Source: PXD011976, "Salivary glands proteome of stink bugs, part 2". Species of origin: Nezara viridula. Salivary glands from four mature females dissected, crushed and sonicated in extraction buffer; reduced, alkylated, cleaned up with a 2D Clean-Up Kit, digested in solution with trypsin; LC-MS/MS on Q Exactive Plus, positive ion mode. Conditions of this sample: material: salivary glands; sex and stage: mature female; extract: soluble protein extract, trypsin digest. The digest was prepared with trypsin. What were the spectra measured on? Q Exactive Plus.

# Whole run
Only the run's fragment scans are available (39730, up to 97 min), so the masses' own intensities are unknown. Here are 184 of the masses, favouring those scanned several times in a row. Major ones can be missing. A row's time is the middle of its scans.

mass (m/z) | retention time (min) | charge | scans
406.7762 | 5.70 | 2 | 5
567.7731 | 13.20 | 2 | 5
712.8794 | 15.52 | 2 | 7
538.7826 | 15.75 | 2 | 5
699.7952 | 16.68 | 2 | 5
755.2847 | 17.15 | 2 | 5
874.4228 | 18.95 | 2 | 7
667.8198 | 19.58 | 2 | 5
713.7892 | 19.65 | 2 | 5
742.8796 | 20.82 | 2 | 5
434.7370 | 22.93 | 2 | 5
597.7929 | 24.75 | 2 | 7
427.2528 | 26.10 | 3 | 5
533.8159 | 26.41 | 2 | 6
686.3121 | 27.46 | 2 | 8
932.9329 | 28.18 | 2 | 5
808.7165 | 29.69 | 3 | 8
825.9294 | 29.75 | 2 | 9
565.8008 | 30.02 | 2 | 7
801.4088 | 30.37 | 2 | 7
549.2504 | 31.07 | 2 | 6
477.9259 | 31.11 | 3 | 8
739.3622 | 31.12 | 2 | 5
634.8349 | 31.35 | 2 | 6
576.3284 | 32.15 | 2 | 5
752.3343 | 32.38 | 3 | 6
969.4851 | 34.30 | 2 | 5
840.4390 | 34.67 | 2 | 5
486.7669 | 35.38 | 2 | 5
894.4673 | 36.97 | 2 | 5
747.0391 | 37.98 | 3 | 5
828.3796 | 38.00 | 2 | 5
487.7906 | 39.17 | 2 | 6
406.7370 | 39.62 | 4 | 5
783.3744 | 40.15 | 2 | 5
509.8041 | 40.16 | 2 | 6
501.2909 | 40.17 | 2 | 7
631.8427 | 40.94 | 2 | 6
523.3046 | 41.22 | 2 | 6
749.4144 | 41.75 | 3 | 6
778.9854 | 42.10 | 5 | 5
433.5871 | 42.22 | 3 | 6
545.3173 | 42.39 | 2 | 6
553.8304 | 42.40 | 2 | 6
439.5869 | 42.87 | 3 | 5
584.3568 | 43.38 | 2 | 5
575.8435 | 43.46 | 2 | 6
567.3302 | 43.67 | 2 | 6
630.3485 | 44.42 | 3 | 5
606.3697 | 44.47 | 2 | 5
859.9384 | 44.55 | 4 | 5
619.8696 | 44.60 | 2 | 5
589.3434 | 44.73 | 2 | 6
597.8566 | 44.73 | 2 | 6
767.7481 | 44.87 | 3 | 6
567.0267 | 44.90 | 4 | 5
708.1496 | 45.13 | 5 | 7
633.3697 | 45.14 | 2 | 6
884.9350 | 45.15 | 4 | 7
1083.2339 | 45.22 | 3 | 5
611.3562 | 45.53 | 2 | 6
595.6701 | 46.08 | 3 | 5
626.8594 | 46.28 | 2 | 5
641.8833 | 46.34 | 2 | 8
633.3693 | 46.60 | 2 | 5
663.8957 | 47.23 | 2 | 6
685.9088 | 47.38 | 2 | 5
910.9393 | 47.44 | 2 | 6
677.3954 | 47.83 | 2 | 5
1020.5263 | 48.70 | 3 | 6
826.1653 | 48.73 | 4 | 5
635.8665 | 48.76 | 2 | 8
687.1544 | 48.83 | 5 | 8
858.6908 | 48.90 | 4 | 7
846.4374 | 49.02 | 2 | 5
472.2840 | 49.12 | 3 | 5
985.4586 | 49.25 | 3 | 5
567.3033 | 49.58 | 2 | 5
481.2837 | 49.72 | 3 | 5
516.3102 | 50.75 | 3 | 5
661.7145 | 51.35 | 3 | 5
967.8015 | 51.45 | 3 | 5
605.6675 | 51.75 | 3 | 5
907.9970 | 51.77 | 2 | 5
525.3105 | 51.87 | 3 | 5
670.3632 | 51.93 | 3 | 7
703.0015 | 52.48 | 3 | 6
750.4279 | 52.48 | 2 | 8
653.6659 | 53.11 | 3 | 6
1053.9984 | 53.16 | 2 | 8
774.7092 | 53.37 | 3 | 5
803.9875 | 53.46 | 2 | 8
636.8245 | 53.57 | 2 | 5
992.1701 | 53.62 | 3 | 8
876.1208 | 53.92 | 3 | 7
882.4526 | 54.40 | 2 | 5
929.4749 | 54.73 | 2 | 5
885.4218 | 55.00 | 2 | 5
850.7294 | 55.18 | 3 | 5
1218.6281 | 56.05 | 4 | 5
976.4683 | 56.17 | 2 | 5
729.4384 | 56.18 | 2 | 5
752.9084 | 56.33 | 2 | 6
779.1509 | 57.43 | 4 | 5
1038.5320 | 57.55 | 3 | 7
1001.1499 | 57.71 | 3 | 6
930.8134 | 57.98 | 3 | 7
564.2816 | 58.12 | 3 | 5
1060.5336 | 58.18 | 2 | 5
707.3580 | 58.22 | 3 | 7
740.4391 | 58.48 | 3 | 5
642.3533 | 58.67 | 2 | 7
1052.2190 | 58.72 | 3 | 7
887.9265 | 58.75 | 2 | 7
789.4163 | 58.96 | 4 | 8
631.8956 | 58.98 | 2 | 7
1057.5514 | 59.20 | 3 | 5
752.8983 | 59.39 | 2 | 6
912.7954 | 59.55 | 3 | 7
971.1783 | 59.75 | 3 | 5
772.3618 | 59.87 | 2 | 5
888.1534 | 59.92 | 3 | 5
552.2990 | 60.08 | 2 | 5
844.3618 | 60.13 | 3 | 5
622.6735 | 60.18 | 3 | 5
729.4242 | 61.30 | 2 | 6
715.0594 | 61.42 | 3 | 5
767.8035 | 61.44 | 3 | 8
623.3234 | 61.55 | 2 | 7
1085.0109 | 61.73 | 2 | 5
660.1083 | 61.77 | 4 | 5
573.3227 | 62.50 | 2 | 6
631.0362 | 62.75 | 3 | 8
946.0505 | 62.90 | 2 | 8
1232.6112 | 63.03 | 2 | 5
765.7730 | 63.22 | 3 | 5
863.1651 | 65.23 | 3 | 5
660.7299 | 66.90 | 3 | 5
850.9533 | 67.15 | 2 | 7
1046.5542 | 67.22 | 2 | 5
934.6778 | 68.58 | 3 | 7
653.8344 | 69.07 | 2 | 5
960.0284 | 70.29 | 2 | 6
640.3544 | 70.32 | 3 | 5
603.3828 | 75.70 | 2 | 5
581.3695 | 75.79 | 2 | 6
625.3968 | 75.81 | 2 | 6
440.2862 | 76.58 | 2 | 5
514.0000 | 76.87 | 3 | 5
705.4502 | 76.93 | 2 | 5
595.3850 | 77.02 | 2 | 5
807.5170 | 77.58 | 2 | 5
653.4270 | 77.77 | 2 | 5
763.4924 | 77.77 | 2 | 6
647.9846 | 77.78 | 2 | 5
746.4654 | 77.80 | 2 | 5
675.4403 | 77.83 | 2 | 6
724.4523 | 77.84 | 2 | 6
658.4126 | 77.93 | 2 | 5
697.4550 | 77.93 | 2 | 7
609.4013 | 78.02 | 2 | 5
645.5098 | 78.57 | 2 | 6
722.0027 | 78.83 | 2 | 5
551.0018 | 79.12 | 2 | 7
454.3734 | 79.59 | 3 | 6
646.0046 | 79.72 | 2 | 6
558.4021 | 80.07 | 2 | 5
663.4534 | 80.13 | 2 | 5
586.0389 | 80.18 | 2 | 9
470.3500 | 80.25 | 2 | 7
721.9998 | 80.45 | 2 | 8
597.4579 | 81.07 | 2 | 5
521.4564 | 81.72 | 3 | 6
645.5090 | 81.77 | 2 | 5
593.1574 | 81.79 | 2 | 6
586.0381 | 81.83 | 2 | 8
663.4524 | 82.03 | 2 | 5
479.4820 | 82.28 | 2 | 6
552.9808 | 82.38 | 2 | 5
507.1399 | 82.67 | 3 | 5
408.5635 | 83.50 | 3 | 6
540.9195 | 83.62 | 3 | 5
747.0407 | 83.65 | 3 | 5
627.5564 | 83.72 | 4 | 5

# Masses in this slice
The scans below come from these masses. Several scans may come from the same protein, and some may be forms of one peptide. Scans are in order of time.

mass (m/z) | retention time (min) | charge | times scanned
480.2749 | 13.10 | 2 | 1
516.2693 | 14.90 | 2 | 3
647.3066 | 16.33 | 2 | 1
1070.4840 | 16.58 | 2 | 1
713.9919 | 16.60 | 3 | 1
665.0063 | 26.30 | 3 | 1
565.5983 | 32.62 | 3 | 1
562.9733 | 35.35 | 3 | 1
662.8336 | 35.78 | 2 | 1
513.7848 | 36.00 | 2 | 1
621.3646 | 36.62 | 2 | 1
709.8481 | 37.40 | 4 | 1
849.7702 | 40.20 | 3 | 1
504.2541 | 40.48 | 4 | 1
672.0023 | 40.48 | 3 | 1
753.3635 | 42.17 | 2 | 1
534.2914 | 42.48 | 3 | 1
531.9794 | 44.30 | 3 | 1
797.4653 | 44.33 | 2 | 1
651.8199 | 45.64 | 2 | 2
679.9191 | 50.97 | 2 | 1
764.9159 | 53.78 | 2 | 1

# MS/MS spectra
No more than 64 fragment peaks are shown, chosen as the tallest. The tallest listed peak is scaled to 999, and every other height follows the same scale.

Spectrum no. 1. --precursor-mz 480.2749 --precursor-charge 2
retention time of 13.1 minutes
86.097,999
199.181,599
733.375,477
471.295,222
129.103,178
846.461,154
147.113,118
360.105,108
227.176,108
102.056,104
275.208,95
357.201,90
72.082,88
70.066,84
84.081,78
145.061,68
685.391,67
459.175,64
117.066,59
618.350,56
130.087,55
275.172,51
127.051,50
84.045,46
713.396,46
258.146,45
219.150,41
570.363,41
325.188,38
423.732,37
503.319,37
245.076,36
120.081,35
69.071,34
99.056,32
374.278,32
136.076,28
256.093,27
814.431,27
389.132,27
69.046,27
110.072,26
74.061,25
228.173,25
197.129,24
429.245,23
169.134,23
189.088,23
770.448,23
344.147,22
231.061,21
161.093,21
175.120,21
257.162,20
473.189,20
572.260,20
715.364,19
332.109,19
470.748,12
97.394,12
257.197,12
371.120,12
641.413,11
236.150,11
Ions assigned: immonium V = 72.082; immonium E-18 = 84.045; immonium K-17 = 84.081; immonium L/I = 86.097; immonium E = 102.056; y(1)-18 = 129.103; y(1)-17 = 130.087; y(1) = 147.113; a(2) = 199.181; b(2) = 227.176; int. VK = 228.173; int. DD = 231.061; int. DE = 245.076; y(2)-18 = 257.197; y(2) = 275.208; int. IDD = 344.147; int. DDE = 360.105; y(3) = 374.278; y(7)^2+ = 423.732; int. DDEV = 459.175; int. IDDE = 473.189; y(4) = 503.319; y(5) = 618.350; y(6)-18 = 715.364; y(6) = 733.375; y(7) = 846.461
Assignment: IIDDEVKK, probability 0.99

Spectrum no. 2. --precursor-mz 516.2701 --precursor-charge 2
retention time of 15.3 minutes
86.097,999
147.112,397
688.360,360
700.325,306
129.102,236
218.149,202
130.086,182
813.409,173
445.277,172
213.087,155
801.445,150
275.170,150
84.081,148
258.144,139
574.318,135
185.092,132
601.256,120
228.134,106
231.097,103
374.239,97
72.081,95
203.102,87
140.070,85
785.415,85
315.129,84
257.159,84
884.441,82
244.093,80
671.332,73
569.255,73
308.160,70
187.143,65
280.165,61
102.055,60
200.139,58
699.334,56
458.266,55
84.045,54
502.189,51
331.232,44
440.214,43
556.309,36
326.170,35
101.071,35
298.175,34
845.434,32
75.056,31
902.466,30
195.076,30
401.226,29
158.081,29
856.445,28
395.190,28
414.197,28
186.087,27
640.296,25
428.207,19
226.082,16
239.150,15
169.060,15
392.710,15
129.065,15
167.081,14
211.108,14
Ions assigned: immonium V = 72.081; immonium E-18 = 84.045; immonium K-17 = 84.081; immonium L/I = 86.097; immonium Q = 101.071; a(1) = 102.055; y(1)-18 = 129.102; y(1)-17 = 130.086; y(1) = 147.112; int. IN-28 = 200.139; a(2) = 203.102; b(2)-18 = 213.087; int. NE-18 = 226.082; int. IN = 228.134; b(2) = 231.097; int. NE = 244.093; y(2)-18 = 257.159; y(2)-17 = 258.144; y(2) = 275.170; int. NEA = 315.129; b(3)-18 = 326.170; y(3) = 374.239; y(7)-17^2+ = 392.710; y(7)^2+ = 401.226; int. NEAV = 414.197; b(4)-18 = 440.214; y(4) = 445.277; y(5)-18 = 556.309; b(5)-18 = 569.255; y(5) = 574.318; b(6)-18 = 640.296; y(6)-17 = 671.332; y(6) = 688.360; y(7) = 801.445
Assignment: ETINEAVQK, probability 0.99
Looks chimeric with: DRDDVVIAK (2+), giving y(2) = 218.149; y(3) = 331.232; b(4) = 502.189; b(5) = 601.256; b(6) = 700.325; b(7) = 813.409; b(8) = 884.441

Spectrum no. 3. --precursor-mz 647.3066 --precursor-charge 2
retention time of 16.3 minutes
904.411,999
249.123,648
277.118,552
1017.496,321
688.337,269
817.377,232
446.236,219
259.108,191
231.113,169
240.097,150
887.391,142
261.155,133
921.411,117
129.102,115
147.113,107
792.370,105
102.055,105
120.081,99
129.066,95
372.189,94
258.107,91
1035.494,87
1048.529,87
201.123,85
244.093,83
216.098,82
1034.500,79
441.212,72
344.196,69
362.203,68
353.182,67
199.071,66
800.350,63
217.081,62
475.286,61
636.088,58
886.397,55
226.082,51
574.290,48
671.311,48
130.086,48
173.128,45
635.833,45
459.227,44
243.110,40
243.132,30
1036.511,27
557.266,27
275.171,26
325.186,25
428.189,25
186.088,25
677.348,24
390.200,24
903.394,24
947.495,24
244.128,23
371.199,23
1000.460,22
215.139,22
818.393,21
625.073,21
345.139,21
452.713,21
Ions assigned: a(1) = 102.055; immonium F = 120.081; y(1)-18 = 129.102; y(1)-17 = 130.086; y(1) = 147.113; int. IS-28 = 173.128; int. QG = 186.088; int. SE-18 = 199.071; int. IS = 201.123; int. EN-28 = 216.098; int. SE = 217.081; int. EN-18 = 226.082; int. NQ = 243.110; int. EN = 244.093; y(2)-17 = 244.128; a(2) = 249.123; b(2)-18 = 259.108; y(2) = 261.155; b(2) = 277.118; a(3) = 362.203; b(3)-18 = 372.189; b(3) = 390.200; int. NQGQ = 428.189; y(4) = 446.236; y(8)^2+ = 452.713; b(4)-18 = 459.227; y(5)-17 = 557.266; y(5) = 574.290; y(6)-17 = 671.311; y(6) = 688.337; y(7)-17 = 800.350; y(7) = 817.377; y(8)-18 = 886.397; b(8)-18 = 887.391; y(8) = 904.411; y(9)-17 = 1000.460; y(9) = 1017.496
Assignment: EFISENQGQNK, probability 0.99

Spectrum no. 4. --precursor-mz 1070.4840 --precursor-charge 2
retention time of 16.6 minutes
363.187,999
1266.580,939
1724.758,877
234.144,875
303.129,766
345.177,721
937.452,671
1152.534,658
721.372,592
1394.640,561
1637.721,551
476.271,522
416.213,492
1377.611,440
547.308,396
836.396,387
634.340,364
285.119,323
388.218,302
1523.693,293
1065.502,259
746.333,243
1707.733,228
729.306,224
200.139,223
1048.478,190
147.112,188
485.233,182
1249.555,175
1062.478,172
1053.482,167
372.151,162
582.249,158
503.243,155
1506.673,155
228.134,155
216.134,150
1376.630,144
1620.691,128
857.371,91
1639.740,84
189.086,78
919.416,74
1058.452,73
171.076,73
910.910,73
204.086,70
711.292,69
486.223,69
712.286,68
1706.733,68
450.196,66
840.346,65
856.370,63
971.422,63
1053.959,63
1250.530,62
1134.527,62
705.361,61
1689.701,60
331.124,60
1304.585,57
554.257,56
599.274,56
Ions assigned: y(1) = 147.112; b(2)-18 = 171.076; b(2) = 189.086; int. NL-28 = 200.139; y(2)-18 = 216.134; int. NL = 228.134; y(2) = 234.144; b(3)-18 = 285.119; b(3) = 303.129; int. SNE = 331.124; y(3)-18 = 345.177; y(3) = 363.187; int. NEQ = 372.151; a(4) = 388.218; b(4) = 416.213; y(4) = 476.271; b(5)-18 = 485.233; b(5)-17 = 486.223; b(5) = 503.243; y(5) = 547.308; b(6)-18 = 599.274; y(6) = 634.340; y(7) = 721.372; b(7)-17 = 729.306; b(7) = 746.333; y(8) = 836.396; b(8)-18 = 856.370; b(8)-17 = 857.371; y(17)-17^2+ = 910.910; y(17)^2+ = 919.416; y(9) = 937.452; y(10)-17 = 1048.478; y(10) = 1065.502; y(11)-18 = 1134.527; y(11) = 1152.534; y(12)-17 = 1249.555; y(12) = 1266.580; b(12) = 1304.585; y(13)-18 = 1376.630; y(13)-17 = 1377.611; y(13) = 1394.640; y(14) = 1523.693; y(15)-17 = 1620.691; y(15) = 1637.721; y(16)-18 = 1706.733; y(16)-17 = 1707.733; y(16) = 1724.758
Assignment: STNLSNEQNSQTDSSAIESK, probability 0.99

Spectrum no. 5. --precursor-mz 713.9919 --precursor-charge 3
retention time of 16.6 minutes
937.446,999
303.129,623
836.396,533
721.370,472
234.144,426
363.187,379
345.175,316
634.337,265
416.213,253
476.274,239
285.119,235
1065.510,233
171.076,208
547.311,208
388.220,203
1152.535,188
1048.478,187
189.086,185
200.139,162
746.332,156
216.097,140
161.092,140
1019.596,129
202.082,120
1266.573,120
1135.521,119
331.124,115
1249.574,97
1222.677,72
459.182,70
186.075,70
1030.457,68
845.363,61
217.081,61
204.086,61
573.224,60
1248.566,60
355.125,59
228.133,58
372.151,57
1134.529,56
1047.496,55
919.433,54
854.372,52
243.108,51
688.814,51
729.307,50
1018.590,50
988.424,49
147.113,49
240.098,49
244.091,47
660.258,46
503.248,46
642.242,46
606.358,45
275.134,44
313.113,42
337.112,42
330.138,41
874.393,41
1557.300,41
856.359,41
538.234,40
The same neutral mass as scan 4, at another charge and at about the same time. Shared peaks include that scan's y(6), y(7), y(8), y(9), y(10), y(11), y(12) and y(17)^2+.
Ions assigned: y(1) = 147.113; a(2) = 161.092; b(2)-18 = 171.076; b(2) = 189.086; int. NL-28 = 200.139; int. SN = 202.082; int. TN = 216.097; int. TD = 217.081; int. NL = 228.133; y(2) = 234.144; int. QN = 243.108; int. NE = 244.091; a(3) = 275.134; b(3)-18 = 285.119; b(3) = 303.129; int. SNE-18 = 313.113; int. QNS = 330.138; int. SNE = 331.124; y(3)-18 = 345.175; y(3) = 363.187; int. NEQ = 372.151; a(4) = 388.220; b(4) = 416.213; int. SNEQ = 459.182; y(4) = 476.274; b(5) = 503.248; y(5) = 547.311; y(6) = 634.337; y(13)-18^2+ = 688.814; y(7) = 721.370; b(7)-17 = 729.307; b(7) = 746.332; y(8) = 836.396; y(16)-17^2+ = 854.372; b(8) = 874.393; y(17)^2+ = 919.433; y(9) = 937.446; b(9) = 988.424; y(10)-18 = 1047.496; y(10)-17 = 1048.478; y(10) = 1065.510; y(11)-18 = 1134.529; y(11)-17 = 1135.521; y(11) = 1152.535; y(12)-18 = 1248.566; y(12)-17 = 1249.574; y(12) = 1266.573
Assignment: STNLSNEQNSQTDSSAIESK, probability 0.99

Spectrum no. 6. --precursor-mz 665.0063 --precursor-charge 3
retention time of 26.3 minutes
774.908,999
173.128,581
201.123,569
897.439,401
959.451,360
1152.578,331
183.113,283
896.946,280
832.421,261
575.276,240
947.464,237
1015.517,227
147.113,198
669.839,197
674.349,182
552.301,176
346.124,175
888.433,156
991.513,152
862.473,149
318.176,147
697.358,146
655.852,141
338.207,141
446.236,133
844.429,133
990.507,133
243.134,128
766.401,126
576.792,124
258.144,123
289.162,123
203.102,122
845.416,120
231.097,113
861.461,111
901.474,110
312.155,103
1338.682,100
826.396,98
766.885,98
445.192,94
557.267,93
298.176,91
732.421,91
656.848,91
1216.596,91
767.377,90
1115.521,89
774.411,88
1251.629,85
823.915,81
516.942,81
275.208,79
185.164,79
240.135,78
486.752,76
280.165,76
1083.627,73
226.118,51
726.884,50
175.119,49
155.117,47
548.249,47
Ions assigned: y(1) = 147.113; a(2) = 173.128; b(2)-18 = 183.113; b(2) = 201.123; int. TE-28 = 203.102; int. TE = 231.097; int. PLS-18 = 280.165; int. PLS = 298.176; b(3)-18 = 312.155; y(3) = 318.176; int. TED = 346.124; b(4) = 445.192; y(4) = 446.236; y(5)-18 = 557.267; y(5) = 575.276; y(10)^2+ = 576.792; y(12)^2+ = 669.839; y(6) = 674.349; y(14)-17^2+ = 766.401; y(14)^2+ = 774.908; y(15)-17^2+ = 823.915; y(15)^2+ = 832.421; y(16)-17^2+ = 888.433; y(16)^2+ = 896.946; y(8) = 901.474; y(17)^2+ = 947.464; y(9) = 1015.517; y(10) = 1152.578; y(11) = 1251.629; y(12) = 1338.682
Assignment: VTEDPLSVHNNIVEQGNK, probability 0.99

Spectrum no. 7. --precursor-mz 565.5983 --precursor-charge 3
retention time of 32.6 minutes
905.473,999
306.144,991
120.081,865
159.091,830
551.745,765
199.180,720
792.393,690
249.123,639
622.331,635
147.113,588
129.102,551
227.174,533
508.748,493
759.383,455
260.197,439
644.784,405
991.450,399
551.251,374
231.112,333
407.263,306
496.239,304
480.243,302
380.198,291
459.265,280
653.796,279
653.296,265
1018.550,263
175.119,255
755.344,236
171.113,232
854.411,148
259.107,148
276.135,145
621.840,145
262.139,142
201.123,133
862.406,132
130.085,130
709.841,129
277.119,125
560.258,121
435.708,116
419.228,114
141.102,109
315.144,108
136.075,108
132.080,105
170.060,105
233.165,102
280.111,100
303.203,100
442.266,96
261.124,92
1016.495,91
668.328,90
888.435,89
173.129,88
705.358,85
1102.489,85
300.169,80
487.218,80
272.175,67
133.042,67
Ions assigned: immonium F = 120.081; y(1)-18 = 129.102; y(1)-17 = 130.085; immonium Y = 136.075; y(1) = 147.113; immonium W = 159.091; a(2) = 249.123; b(2)-18 = 259.107; y(2) = 262.139; b(2) = 277.119; int. AYA = 306.144; y(9)-18^2+ = 487.218; y(4) = 496.239; y(10)-18^2+ = 551.251; y(10)-17^2+ = 551.745; y(10)^2+ = 560.258; y(11)-17^2+ = 644.784; y(11)^2+ = 653.296; y(11)^2+ isotope = 653.796; y(6) = 668.328; y(12)^2+ = 709.841; y(8) = 862.406; y(9) = 991.450; y(10)-17 = 1102.489
Assignment: EFLWQEGHTAYADK, probability 0.99

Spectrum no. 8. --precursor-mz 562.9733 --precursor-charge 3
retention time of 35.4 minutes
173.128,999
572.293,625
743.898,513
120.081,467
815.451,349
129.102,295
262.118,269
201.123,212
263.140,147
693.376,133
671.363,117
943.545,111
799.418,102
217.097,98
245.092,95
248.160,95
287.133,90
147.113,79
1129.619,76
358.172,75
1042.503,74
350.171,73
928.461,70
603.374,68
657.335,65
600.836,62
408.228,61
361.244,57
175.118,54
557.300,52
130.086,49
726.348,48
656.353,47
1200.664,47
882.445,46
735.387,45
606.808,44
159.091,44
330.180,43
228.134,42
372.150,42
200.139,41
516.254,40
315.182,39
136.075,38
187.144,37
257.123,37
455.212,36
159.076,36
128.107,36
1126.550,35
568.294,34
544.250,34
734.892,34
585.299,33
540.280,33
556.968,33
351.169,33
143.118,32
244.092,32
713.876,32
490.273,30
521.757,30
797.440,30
Ions assigned: y(1)-18 = 129.102; y(1)-17 = 130.086; y(1) = 147.113; int. TG = 159.076; immonium W = 159.091; a(2) = 173.128; b(2) = 201.123; y(2) = 248.160; int. GQA = 257.123; int. TGQ = 287.133; int. WK = 315.182; int. TGQA = 358.172; y(3) = 361.244; y(7)^2+ = 408.228; int. PDLE = 455.212; b(6)-18 = 540.280; p-18^3+ = 556.968; p-17^3+ = 557.300; int. PDLEL = 568.294; y(10)^2+ = 600.836; y(5) = 603.374; y(11)-17^2+ = 656.353; y(12)^2+ = 693.376; y(13)-18^2+ = 734.892; y(13)-17^2+ = 735.387; y(13)^2+ = 743.898; y(7)-18 = 797.440; y(7) = 815.451; y(8) = 943.545; y(9) = 1129.619; y(10) = 1200.664
Assignment: SLTGQAWKPDLELTK, probability 0.99
Looks chimeric with: FNLTGLNEQVPHYR (3+), giving y(1) = 175.118; b(2) = 262.118; y(4) = 572.293; y(5) = 671.363; y(6) = 799.418; y(7) = 928.461; y(8) = 1042.503

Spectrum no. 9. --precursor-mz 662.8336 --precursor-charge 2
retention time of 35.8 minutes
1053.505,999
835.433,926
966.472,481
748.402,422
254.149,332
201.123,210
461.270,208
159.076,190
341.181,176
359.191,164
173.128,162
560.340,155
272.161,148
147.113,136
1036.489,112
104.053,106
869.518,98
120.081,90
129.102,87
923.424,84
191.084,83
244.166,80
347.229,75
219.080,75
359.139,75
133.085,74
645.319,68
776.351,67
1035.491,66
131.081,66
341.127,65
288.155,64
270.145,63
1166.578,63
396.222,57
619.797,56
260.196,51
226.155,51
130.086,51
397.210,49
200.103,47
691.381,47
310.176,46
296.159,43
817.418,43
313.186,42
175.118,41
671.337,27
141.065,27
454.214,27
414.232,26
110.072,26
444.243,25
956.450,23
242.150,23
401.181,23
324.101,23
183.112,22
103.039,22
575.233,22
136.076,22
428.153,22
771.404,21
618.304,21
Ions assigned: immonium M = 104.053; y(1)-18 = 129.102; y(1)-17 = 130.086; a(2) = 131.081; b(2)-18 = 141.065; y(1) = 147.113; b(2) = 159.076; int. SI-28 = 173.128; int. SI-18 = 183.112; int. SM-28 = 191.084; int. SI = 201.123; int. SM = 219.080; a(3) = 244.166; b(3)-18 = 254.149; y(2) = 260.196; int. SIS-18 = 270.145; b(3) = 272.161; int. SIS = 288.155; b(4)-18 = 341.181; y(3) = 347.229; b(4) = 359.191; int. VNSI = 414.232; y(4)-17 = 444.243; y(4) = 461.270; y(5) = 560.340; y(12)-18^2+ = 618.304; y(6) = 691.381; y(7) = 748.402; y(8)-18 = 817.418; y(8) = 835.433; y(9) = 966.472; y(10)-18 = 1035.491; y(10) = 1053.505; y(11) = 1166.578
Assignment: ASISMSGMVNSIK, probability 0.99

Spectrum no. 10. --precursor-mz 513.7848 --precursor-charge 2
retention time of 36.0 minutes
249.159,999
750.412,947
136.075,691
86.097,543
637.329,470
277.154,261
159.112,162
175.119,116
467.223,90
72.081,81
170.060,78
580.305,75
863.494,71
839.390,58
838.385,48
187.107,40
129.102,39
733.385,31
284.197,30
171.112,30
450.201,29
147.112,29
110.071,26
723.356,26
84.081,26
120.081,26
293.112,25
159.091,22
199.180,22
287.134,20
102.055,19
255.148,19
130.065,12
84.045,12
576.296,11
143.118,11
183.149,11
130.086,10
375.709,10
Ions assigned: immonium E-18 = 84.045; immonium L/I = 86.097; immonium E = 102.055; immonium Y = 136.075; int. LG-28 = 143.118; int. LG = 171.112; y(1) = 175.119; a(2) = 249.159; b(2) = 277.154; int. ILG = 284.197; y(2)-17 = 287.134; int. YE = 293.112; y(6)^2+ = 375.709; y(3)-17 = 450.201; y(3) = 467.223; y(4) = 580.305; y(5) = 637.329; y(6)-17 = 733.385; y(6) = 750.412; y(7) = 863.494
Assignment: YILGLYER, probability 0.99

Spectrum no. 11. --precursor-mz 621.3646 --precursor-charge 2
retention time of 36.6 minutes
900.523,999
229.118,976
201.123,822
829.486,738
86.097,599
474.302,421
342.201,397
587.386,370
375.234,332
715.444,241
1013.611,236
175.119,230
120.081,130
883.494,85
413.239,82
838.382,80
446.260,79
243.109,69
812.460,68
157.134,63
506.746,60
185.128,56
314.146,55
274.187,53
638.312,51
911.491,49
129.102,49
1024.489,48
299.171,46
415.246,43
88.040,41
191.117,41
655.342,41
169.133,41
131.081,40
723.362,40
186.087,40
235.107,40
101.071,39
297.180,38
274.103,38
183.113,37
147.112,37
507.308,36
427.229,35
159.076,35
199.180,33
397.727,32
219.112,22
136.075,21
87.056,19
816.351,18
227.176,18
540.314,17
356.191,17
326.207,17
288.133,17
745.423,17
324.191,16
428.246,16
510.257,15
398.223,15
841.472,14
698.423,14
Ions assigned: immonium L/I = 86.097; immonium N = 87.056; a(1) = 88.040; immonium Q = 101.071; int. LA-28 = 157.134; y(1) = 175.119; int. LA = 185.128; int. AN = 186.087; int. LL-28 = 199.180; a(2) = 201.123; int. LL = 227.176; b(2) = 229.118; int. NQ = 243.109; y(2) = 274.187; int. LAN = 299.171; int. ANQ = 314.146; b(3)-18 = 324.191; b(3) = 342.201; int. NQI = 356.191; y(3) = 375.234; b(4) = 413.239; y(7)^2+ = 415.246; int. LANQ = 427.229; y(4) = 474.302; y(9)^2+ = 507.308; b(5)-17 = 510.257; y(5) = 587.386; b(6)-17 = 638.312; b(6) = 655.342; y(6)-17 = 698.423; y(6) = 715.444; y(7)-17 = 812.460; y(7) = 829.486; y(8)-17 = 883.494; y(8) = 900.523; y(9) = 1013.611
Assignment: DLLANQIVTVR, probability 0.99

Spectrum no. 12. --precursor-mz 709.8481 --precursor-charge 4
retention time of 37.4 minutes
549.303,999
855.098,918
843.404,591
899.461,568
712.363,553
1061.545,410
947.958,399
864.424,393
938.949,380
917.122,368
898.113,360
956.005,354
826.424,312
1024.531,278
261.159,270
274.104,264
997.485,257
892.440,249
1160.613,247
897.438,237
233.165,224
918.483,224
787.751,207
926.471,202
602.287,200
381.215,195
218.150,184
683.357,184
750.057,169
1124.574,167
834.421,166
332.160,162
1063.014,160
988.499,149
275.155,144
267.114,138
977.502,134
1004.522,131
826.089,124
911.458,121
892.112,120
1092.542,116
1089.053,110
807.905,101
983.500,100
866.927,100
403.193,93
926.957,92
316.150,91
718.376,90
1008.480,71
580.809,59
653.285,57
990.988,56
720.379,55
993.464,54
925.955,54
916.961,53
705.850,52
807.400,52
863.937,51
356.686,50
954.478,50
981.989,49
Ions assigned: y(2) = 218.150; b(3) = 274.104; y(5)^2+ = 275.155; int. SDL = 316.150; int. TVM = 332.160; y(6)^2+ = 356.686; y(3) = 381.215; y(5) = 549.303; y(18)^3+ = 683.357; y(6) = 712.363; y(20)^3+ = 750.057; y(21)^3+ = 787.751; y(14)^2+ = 807.400; y(22)^3+ = 826.089; y(22)^3+ isotope = 826.424; y(7) = 843.404; y(23)^3+ = 855.098; y(15)^2+ = 863.937; b(17)^2+ = 897.438; y(24)^3+ = 898.113; y(16)^2+ = 899.461; y(25)^3+ = 917.122; b(18)-18^2+ = 938.949; b(18)^2+ = 947.958; y(17)^2+ = 956.005; b(19)-18^2+ = 988.499; b(19)^2+ = 997.485; y(18)^2+ = 1024.531; b(20)^2+ = 1063.014; y(19)^2+ = 1089.053; y(20)^2+ = 1124.574
Assignment: SGESDLAEHIAIRPTSETVMYPAYAK, probability 0.99

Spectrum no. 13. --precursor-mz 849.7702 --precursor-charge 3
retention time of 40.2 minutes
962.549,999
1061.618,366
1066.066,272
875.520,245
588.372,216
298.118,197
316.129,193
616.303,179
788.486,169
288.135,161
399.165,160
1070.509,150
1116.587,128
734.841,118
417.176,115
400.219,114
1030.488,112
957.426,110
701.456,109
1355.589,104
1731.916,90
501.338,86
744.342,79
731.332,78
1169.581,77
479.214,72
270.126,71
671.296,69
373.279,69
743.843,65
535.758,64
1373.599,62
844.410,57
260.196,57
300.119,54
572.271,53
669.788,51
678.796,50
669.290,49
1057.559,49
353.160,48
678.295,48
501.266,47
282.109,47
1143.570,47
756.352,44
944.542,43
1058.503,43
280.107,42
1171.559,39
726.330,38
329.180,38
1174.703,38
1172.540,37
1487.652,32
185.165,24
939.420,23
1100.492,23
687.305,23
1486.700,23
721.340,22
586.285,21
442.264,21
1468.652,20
Ions assigned: y(2) = 260.196; a(2) = 288.135; b(2)-18 = 298.118; b(2) = 316.129; int. ISGA = 329.180; y(3) = 373.279; b(3)-18 = 399.165; int. PSSK = 400.219; b(3) = 417.176; y(5) = 501.338; y(6) = 588.372; b(13)-18^2+ = 678.295; b(13)-17^2+ = 678.796; b(13)^2+ = 687.305; y(7) = 701.456; b(14)-18^2+ = 734.841; b(14)^2+ = 743.843; b(14)^2+ isotope = 744.342; y(8) = 788.486; y(9) = 875.520; y(10)-18 = 944.542; y(10) = 962.549; y(22)-17^2+ = 1057.559; y(11) = 1061.618; y(22)^2+ = 1066.066; y(23)^2+ = 1116.587; y(12) = 1174.703; b(13)-18 = 1355.589; b(13) = 1373.599; y(18) = 1731.916
Assignment: EWTPSSKPSGDSNLVSSSISGALIK, probability 0.99

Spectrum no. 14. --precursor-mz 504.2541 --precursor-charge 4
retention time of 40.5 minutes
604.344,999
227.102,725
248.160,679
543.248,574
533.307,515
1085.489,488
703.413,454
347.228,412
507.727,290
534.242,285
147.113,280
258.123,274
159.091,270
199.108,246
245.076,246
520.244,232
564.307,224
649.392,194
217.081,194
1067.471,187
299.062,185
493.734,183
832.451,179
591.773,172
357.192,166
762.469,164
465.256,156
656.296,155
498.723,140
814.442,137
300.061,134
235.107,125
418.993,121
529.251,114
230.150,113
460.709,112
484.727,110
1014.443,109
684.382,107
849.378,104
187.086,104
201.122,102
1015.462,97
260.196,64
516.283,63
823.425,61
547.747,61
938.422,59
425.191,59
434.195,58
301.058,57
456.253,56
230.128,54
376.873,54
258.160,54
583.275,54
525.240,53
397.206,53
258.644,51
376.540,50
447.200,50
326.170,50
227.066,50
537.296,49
Ions assigned: y(1) = 147.113; immonium W = 159.091; b(3)^2+ = 187.086; int. PE-28 = 199.108; int. VT = 201.122; int. ED-28 = 217.081; int. ED-18 = 227.066; int. PE = 227.102; int. AW-28 = 230.128; a(2) = 230.150; int. ED = 245.076; y(2) = 248.160; int. AW = 258.123; y(4)-17^2+ = 258.644; int. PEV = 326.170; y(3) = 347.228; int. VAW = 357.192; int. APEV = 397.206; b(7)-18^2+ = 425.191; b(7)^2+ = 434.195; y(8)-18^2+ = 456.253; y(8)^2+ = 465.256; b(8)-18^2+ = 498.723; b(8)^2+ = 507.727; y(4)-17 = 516.283; y(4) = 533.307; b(9)-18^2+ = 534.242; b(9)^2+ = 543.248; b(10)^2+ = 591.773; y(5) = 604.344; b(11)^2+ = 656.296; y(6) = 703.413; y(7)-18 = 814.442; y(7) = 832.451; b(7)-18 = 849.378; b(8) = 1014.443; b(9)-18 = 1067.471; b(9) = 1085.489
Assignment: EKDHIEDFAPEVAWVTK, probability 0.99

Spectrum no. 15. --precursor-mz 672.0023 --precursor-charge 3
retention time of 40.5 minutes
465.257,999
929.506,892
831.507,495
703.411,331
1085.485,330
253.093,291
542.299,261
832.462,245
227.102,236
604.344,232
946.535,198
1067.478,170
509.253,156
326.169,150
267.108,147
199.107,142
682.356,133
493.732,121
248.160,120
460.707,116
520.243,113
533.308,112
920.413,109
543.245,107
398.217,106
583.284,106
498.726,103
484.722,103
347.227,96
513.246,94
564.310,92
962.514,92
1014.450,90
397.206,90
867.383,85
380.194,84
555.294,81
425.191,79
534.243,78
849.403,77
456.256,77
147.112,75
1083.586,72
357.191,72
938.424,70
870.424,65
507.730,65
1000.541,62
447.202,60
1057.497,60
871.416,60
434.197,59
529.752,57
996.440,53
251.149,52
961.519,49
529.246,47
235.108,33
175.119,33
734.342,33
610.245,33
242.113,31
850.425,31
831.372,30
The same neutral mass as scan 14, in a different charge state and at about the same time. Recurring here: that scan's y(1), y(2), y(3), y(4), y(5), y(6), y(7) and y(8)^2+.
Ions assigned: y(1) = 147.112; int. PE-28 = 199.107; int. PE = 227.102; y(2) = 248.160; int. HI = 251.149; int. DH = 253.093; int. PEV = 326.169; y(3) = 347.227; int. VAW = 357.191; int. HIE = 380.194; int. APEV = 397.206; b(7)-18^2+ = 425.191; b(7)^2+ = 434.197; y(8)-18^2+ = 456.256; y(8)^2+ = 465.257; b(8)-18^2+ = 498.726; b(8)^2+ = 507.730; y(4) = 533.308; b(9)-18^2+ = 534.243; b(9)^2+ = 543.245; int. PEVAW = 583.284; y(5) = 604.344; int. PEVAWV = 682.356; y(6) = 703.411; b(6)-18 = 734.342; y(7) = 832.462; b(7) = 867.383; y(15)-17^2+ = 870.424; y(8) = 929.506; b(8)-18 = 996.440; y(9) = 1000.541; b(8) = 1014.450; a(9) = 1057.497; b(9)-18 = 1067.478; b(9) = 1085.485
Assignment: EKDHIEDFAPEVAWVTK, probability 0.99

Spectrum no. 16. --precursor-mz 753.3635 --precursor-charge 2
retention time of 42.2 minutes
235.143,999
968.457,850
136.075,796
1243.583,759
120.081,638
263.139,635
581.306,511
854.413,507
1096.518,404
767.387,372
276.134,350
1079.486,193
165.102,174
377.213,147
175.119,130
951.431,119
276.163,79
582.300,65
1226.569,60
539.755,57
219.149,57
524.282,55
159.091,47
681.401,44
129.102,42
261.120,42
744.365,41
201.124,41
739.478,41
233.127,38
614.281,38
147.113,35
Ions assigned: immonium F = 120.081; immonium Y = 136.075; immonium W = 159.091; y(1) = 175.119; a(2) = 235.143; b(2) = 263.139; int. FQ = 276.134; y(2) = 276.163; y(3) = 377.213; y(4) = 524.282; y(9)-18^2+ = 539.755; y(5) = 581.306; y(6) = 767.387; y(7) = 854.413; y(8)-17 = 951.431; y(8) = 968.457; y(9)-17 = 1079.486; y(9) = 1096.518; y(10)-17 = 1226.569; y(10) = 1243.583
Assignment: YVFQNSWGFTTR, probability 0.99

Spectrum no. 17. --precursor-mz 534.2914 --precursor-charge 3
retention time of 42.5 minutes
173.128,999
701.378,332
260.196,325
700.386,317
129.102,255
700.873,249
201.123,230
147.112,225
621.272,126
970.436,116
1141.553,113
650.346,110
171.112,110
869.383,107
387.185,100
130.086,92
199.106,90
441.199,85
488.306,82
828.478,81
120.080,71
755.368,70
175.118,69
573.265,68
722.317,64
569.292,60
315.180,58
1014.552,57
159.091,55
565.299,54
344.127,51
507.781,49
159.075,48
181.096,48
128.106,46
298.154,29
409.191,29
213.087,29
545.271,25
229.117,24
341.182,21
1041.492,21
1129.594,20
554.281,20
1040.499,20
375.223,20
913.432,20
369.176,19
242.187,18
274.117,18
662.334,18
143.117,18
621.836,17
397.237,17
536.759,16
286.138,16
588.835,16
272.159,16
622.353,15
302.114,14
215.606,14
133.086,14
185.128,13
Ions assigned: y(1)-18 = 129.102; y(1)-17 = 130.086; int. GL-28 = 143.117; y(1) = 147.112; int. TG = 159.075; immonium W = 159.091; int. GL = 171.112; a(2) = 173.128; b(2) = 201.123; int. PD = 213.087; int. LD = 229.117; y(2)-18 = 242.187; y(2) = 260.196; int. LTG = 272.159; int. DW-28 = 274.117; int. GLD = 286.138; int. DW = 302.114; int. WK = 315.180; b(4)-18 = 341.182; y(3) = 375.223; int. TGLD = 387.185; int. PDID = 441.199; y(4) = 488.306; y(8)^2+ = 507.781; int. PDIDI = 554.281; y(9)^2+ = 565.299; b(6)-18 = 569.292; y(10)^2+ = 621.836; y(11)^2+ = 650.346; b(12)-18^2+ = 662.334; y(6) = 700.386; y(12)^2+ = 700.873; y(12)^2+ isotope = 701.378; b(7)-18 = 755.368; y(7) = 828.478; y(8) = 1014.552; y(9) = 1129.594
Assignment: SLTGLDWKPDIDIK, probability 0.99

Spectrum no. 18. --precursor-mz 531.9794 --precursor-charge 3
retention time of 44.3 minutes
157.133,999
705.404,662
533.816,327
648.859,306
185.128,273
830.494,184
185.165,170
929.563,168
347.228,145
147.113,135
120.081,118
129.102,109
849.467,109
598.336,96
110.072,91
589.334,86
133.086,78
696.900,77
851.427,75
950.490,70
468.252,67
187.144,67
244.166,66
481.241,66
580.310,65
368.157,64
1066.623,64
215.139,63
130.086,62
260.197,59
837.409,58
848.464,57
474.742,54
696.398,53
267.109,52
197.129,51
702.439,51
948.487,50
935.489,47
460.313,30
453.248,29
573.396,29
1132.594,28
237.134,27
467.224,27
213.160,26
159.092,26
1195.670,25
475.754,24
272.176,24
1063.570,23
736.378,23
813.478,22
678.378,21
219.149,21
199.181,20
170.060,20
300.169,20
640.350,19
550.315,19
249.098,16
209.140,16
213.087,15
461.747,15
Ions assigned: immonium H = 110.072; y(1)-18 = 129.102; y(1)-17 = 130.086; y(1) = 147.113; a(2) = 157.133; b(2) = 185.128; int. IT-28 = 187.144; int. IT-18 = 197.129; int. HV-28 = 209.140; int. IT = 215.139; int. HV = 237.134; int. EH-18 = 249.098; y(2) = 260.197; int. EH = 267.109; y(3) = 347.228; int. TEH = 368.157; y(4) = 460.313; int. TEHV = 467.224; int. ITEH = 481.241; y(9)^2+ = 533.816; y(5) = 573.396; y(10)-18^2+ = 589.334; y(10)^2+ = 598.336; y(11)-17^2+ = 640.350; y(11)^2+ = 648.859; y(12)-18^2+ = 696.398; y(12)-18^2+ isotope = 696.900; y(6) = 702.439; y(12)^2+ = 705.404; y(7)-17 = 813.478; y(7) = 830.494; y(8) = 929.563; y(9) = 1066.623; y(10) = 1195.670
Assignment: AIITEHVQELLSLK, probability 0.99

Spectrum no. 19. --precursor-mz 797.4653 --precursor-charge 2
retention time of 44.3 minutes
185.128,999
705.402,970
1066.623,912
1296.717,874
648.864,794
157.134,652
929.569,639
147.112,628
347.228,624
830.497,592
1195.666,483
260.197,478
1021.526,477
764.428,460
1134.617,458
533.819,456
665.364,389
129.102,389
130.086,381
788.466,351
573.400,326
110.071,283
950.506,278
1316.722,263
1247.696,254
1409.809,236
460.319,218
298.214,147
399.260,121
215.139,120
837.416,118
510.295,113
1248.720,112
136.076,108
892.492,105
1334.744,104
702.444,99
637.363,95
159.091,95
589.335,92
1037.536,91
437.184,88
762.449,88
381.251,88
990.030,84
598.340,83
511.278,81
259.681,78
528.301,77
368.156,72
The same neutral mass as scan 18, in a different charge state and at about the same time. Recurring here: scan 18's y(7), y(8), y(9), y(9)^2+, y(10), y(10)^2+, y(11)^2+ and y(12)^2+.
Ions assigned: immonium H = 110.071; y(1)-18 = 129.102; y(1)-17 = 130.086; y(1) = 147.112; a(2) = 157.134; b(2) = 185.128; int. IT = 215.139; y(2) = 260.197; b(3) = 298.214; y(3) = 347.228; int. TEH = 368.156; b(4)-18 = 381.251; b(4) = 399.260; y(4) = 460.319; b(5)-18 = 510.295; b(9)^2+ = 511.278; b(5) = 528.301; y(9)^2+ = 533.819; y(5) = 573.400; y(10)-18^2+ = 589.335; y(10)^2+ = 598.340; a(6) = 637.363; y(11)^2+ = 648.864; b(6) = 665.364; y(6) = 702.444; y(12)^2+ = 705.402; b(7) = 764.428; p-18^2+ = 788.466; y(7) = 830.497; b(8) = 892.492; y(8) = 929.569; b(9) = 1021.526; y(9) = 1066.623; b(10) = 1134.617; y(10) = 1195.666; b(11) = 1247.696; y(11) = 1296.717; b(12)-18 = 1316.722; b(12) = 1334.744; y(12) = 1409.809
Assignment: AIITEHVQELLSLK, probability 0.99

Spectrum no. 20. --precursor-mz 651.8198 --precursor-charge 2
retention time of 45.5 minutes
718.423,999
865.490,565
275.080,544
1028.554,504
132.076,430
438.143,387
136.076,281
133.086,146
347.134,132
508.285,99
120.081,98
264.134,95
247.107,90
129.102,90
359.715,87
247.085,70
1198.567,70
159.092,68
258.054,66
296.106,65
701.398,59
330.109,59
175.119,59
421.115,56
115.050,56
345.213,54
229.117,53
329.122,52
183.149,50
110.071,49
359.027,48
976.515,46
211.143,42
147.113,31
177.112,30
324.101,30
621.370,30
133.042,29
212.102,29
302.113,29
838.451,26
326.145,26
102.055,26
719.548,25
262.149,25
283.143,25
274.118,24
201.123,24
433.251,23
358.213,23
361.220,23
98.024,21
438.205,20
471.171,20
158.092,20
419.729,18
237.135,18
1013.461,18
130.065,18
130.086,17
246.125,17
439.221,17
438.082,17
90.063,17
Ions assigned: immonium F = 120.081; immonium C(cam) = 133.042; immonium Y = 136.076; y(1)-17 = 158.092; y(1) = 175.119; int. PI-28 = 183.149; int. PI = 211.143; a(2) = 247.085; b(2)-17 = 258.054; y(2) = 262.149; b(2) = 275.080; int. C[Carbamidomethyl]Y-28 = 296.106; int. C[Carbamidomethyl]Y = 324.101; int. FPI = 358.213; y(6)^2+ = 359.715; y(3) = 361.220; b(3)-17 = 421.115; y(7)^2+ = 433.251; b(3) = 438.143; int. C[Carbamidomethyl]YF = 471.171; y(4) = 508.285; y(5) = 621.370; y(6)-17 = 701.398; y(6) = 718.423; y(7) = 865.490; y(8) = 1028.554
Assignment: NC[Carbamidomethyl]YFPIFVSR, probability 0.99

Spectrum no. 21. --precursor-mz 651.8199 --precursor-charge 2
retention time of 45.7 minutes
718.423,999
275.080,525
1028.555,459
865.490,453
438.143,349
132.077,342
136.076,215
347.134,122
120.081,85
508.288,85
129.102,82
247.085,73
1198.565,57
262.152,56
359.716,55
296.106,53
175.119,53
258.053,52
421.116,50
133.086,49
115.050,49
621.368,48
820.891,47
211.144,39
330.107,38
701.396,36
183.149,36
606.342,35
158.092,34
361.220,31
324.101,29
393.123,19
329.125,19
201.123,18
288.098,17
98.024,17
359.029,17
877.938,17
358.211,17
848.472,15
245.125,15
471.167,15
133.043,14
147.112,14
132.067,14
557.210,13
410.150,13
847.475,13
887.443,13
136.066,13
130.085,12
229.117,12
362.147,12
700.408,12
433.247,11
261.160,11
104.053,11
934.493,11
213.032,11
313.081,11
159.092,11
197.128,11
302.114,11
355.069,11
The same precursor as scan 20 and at about the same time. The peaks in common include that scan's y(3), y(4), y(5), y(6), y(6)^2+, y(7), y(7)^2+ and y(8).
Ions assigned: immonium F = 120.081; immonium C(cam) = 133.043; immonium Y = 136.076; y(1)-17 = 158.092; y(1) = 175.119; int. PI-28 = 183.149; int. PI = 211.144; y(2)-17 = 245.125; a(2) = 247.085; b(2)-17 = 258.053; int. IF = 261.160; y(2) = 262.152; b(2) = 275.080; int. C[Carbamidomethyl]Y-28 = 296.106; int. C[Carbamidomethyl]Y = 324.101; int. FPI = 358.211; y(6)^2+ = 359.716; y(3) = 361.220; a(3) = 410.150; b(3)-17 = 421.116; y(7)^2+ = 433.247; b(3) = 438.143; int. C[Carbamidomethyl]YF = 471.167; y(4) = 508.288; y(5) = 621.368; y(6)-18 = 700.408; y(6)-17 = 701.396; y(6) = 718.423; y(7)-18 = 847.475; y(7)-17 = 848.472; y(7) = 865.490; y(8) = 1028.555
Assignment: NC[Carbamidomethyl]YFPIFVSR, probability 0.99

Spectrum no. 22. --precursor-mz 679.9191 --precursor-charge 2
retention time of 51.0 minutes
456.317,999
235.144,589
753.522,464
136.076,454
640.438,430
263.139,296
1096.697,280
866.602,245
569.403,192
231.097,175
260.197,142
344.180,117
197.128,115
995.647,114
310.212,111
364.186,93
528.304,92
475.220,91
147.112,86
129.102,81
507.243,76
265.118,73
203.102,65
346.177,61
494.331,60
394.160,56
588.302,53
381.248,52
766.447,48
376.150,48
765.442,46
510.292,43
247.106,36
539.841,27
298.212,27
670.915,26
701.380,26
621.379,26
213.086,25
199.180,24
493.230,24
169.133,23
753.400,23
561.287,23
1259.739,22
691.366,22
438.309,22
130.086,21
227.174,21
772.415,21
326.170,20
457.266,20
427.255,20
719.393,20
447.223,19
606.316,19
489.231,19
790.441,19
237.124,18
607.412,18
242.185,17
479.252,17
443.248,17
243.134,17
Ions assigned: y(1)-18 = 129.102; y(1)-17 = 130.086; immonium Y = 136.076; y(1) = 147.112; int. PV-28 = 169.133; int. PV = 197.128; int. LL-28 = 199.180; int. TE-28 = 203.102; int. TE-18 = 213.086; int. LL = 227.174; int. TE = 231.097; a(2) = 235.144; int. YT-28 = 237.124; y(2)-18 = 242.185; int. EL = 243.134; int. YT-18 = 247.106; y(2) = 260.197; b(2) = 263.139; int. YT = 265.118; int. LLA = 298.212; int. IPV = 310.212; int. TEL-18 = 326.170; int. TEL = 344.180; b(3)-18 = 346.177; b(3) = 364.186; int. YTE-18 = 376.150; int. AIPV = 381.248; int. YTE = 394.160; int. ELLA = 427.255; y(4)-18 = 438.309; y(4) = 456.317; int. TELL = 457.266; b(4)-18 = 475.220; b(4) = 493.230; int. YTEL = 507.243; y(10)-18^2+ = 539.841; y(5) = 569.403; b(5)-18 = 588.302; b(5) = 606.316; y(11)-18^2+ = 621.379; y(6) = 640.438; p-18^2+ = 670.915; b(6)-18 = 701.380; b(6) = 719.393; y(7) = 753.522; b(7)-18 = 772.415; b(7) = 790.441; y(8) = 866.602; y(9) = 995.647; y(10) = 1096.697
Assignment: VYTELLAIPVIK, probability 0.99

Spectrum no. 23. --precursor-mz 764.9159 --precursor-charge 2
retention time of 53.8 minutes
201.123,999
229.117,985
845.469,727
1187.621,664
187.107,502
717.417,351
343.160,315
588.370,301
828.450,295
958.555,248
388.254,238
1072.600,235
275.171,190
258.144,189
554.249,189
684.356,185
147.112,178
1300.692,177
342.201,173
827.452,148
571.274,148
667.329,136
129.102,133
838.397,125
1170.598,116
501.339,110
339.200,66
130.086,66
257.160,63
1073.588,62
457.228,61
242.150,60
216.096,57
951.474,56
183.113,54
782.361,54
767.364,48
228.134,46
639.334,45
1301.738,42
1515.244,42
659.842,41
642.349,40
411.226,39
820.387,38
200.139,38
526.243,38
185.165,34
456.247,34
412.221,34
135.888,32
Ions assigned: y(1)-18 = 129.102; y(1)-17 = 130.086; y(1) = 147.112; int. NI-28 = 200.139; a(2) = 201.123; int. NI = 228.134; b(2) = 229.117; int. IQ = 242.150; y(2)-18 = 257.160; y(2)-17 = 258.144; y(2) = 275.171; b(3) = 342.201; int. LDN = 343.160; y(3) = 388.254; int. LLDN = 456.247; b(4) = 457.228; y(4) = 501.339; b(5)-17 = 554.249; b(5) = 571.274; y(5) = 588.370; y(11)-17^2+ = 642.349; b(6)-17 = 667.329; b(6) = 684.356; y(6) = 717.417; y(7)-18 = 827.452; y(7)-17 = 828.450; y(7) = 845.469; y(8) = 958.555; y(9) = 1072.600; y(10)-17 = 1170.598; y(10) = 1187.621
Assignment: DLLDNIQESLLQK, probability 0.99

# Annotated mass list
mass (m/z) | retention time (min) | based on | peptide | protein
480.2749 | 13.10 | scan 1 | IIDDEVKK | Prolyl-tRNA synthetase (A0A9P0H018)
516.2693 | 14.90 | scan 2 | ETINEAVQK | Prolyl-tRNA synthetase (A0A9P0H018)
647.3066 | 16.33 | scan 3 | EFISENQGQNK | Prolyl-tRNA synthetase (A0A9P0H018)
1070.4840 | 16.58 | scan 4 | STNLSNEQNSQTDSSAIESK | Prolyl-tRNA synthetase (A0A9P0H018)
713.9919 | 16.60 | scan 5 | STNLSNEQNSQTDSSAIESK | Prolyl-tRNA synthetase (A0A9P0H018)
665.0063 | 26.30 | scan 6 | VTEDPLSVHNNIVEQGNK | Prolyl-tRNA synthetase (A0A9P0H018)
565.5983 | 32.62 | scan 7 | EFLWQEGHTAYADK | Prolyl-tRNA synthetase (A0A9P0H018)
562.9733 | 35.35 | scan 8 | SLTGQAWKPDLELTK | Prolyl-tRNA synthetase (A0A9P0H018)
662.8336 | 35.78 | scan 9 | ASISMSGMVNSIK | Prolyl-tRNA synthetase (A0A9P0H018)
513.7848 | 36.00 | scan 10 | YILGLYER | Prolyl-tRNA synthetase (A0A9P0H018)
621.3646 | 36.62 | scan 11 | DLLANQIVTVR | Prolyl-tRNA synthetase (A0A9P0H018)
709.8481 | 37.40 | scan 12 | SGESDLAEHIAIRPTSETVMYPAYAK | Prolyl-tRNA synthetase (A0A9P0H018)
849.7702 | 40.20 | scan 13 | EWTPSSKPSGDSNLVSSSISGALIK | Prolyl-tRNA synthetase (A0A9P0H018)
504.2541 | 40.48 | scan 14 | EKDHIEDFAPEVAWVTK | Prolyl-tRNA synthetase (A0A9P0H018)
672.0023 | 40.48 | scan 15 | EKDHIEDFAPEVAWVTK | Prolyl-tRNA synthetase (A0A9P0H018)
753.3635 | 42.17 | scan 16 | YVFQNSWGFTTR | Prolyl-tRNA synthetase (A0A9P0H018)
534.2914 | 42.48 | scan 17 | SLTGLDWKPDIDIK | Prolyl-tRNA synthetase (A0A9P0H018)
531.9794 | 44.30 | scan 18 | AIITEHVQELLSLK | Prolyl-tRNA synthetase (A0A9P0H018)
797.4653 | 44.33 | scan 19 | AIITEHVQELLSLK | Prolyl-tRNA synthetase (A0A9P0H018)
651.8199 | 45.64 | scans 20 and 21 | NC[Carbamidomethyl]YFPIFVSR | Prolyl-tRNA synthetase (A0A9P0H018)
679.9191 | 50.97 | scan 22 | VYTELLAIPVIK | Prolyl-tRNA synthetase (A0A9P0H018)
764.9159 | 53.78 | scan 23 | DLLDNIQESLLQK | Prolyl-tRNA synthetase (A0A9P0H018)

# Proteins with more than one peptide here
- Scans 1, 2, 3, 4, 5, 6, 7, 8, 9, 10, 11, 12, 13, 14, 15, 16, 17, 18, 19, 20, 21, 22 and 23: 19 peptides of Prolyl-tRNA synthetase (NEZAVI_LOCUS3256, A0A9P0H018). These scans cover residues 761-768, 778-792, 804-821, 851-864, 906-919, 929-953, 1014-1033, 1144-1152, 1167-1177, 1276-1285, 1291-1333, 1367-1380, 1389-1408, 1467-1478, 1573-1583 and 1590-1615 of its 1716 residues.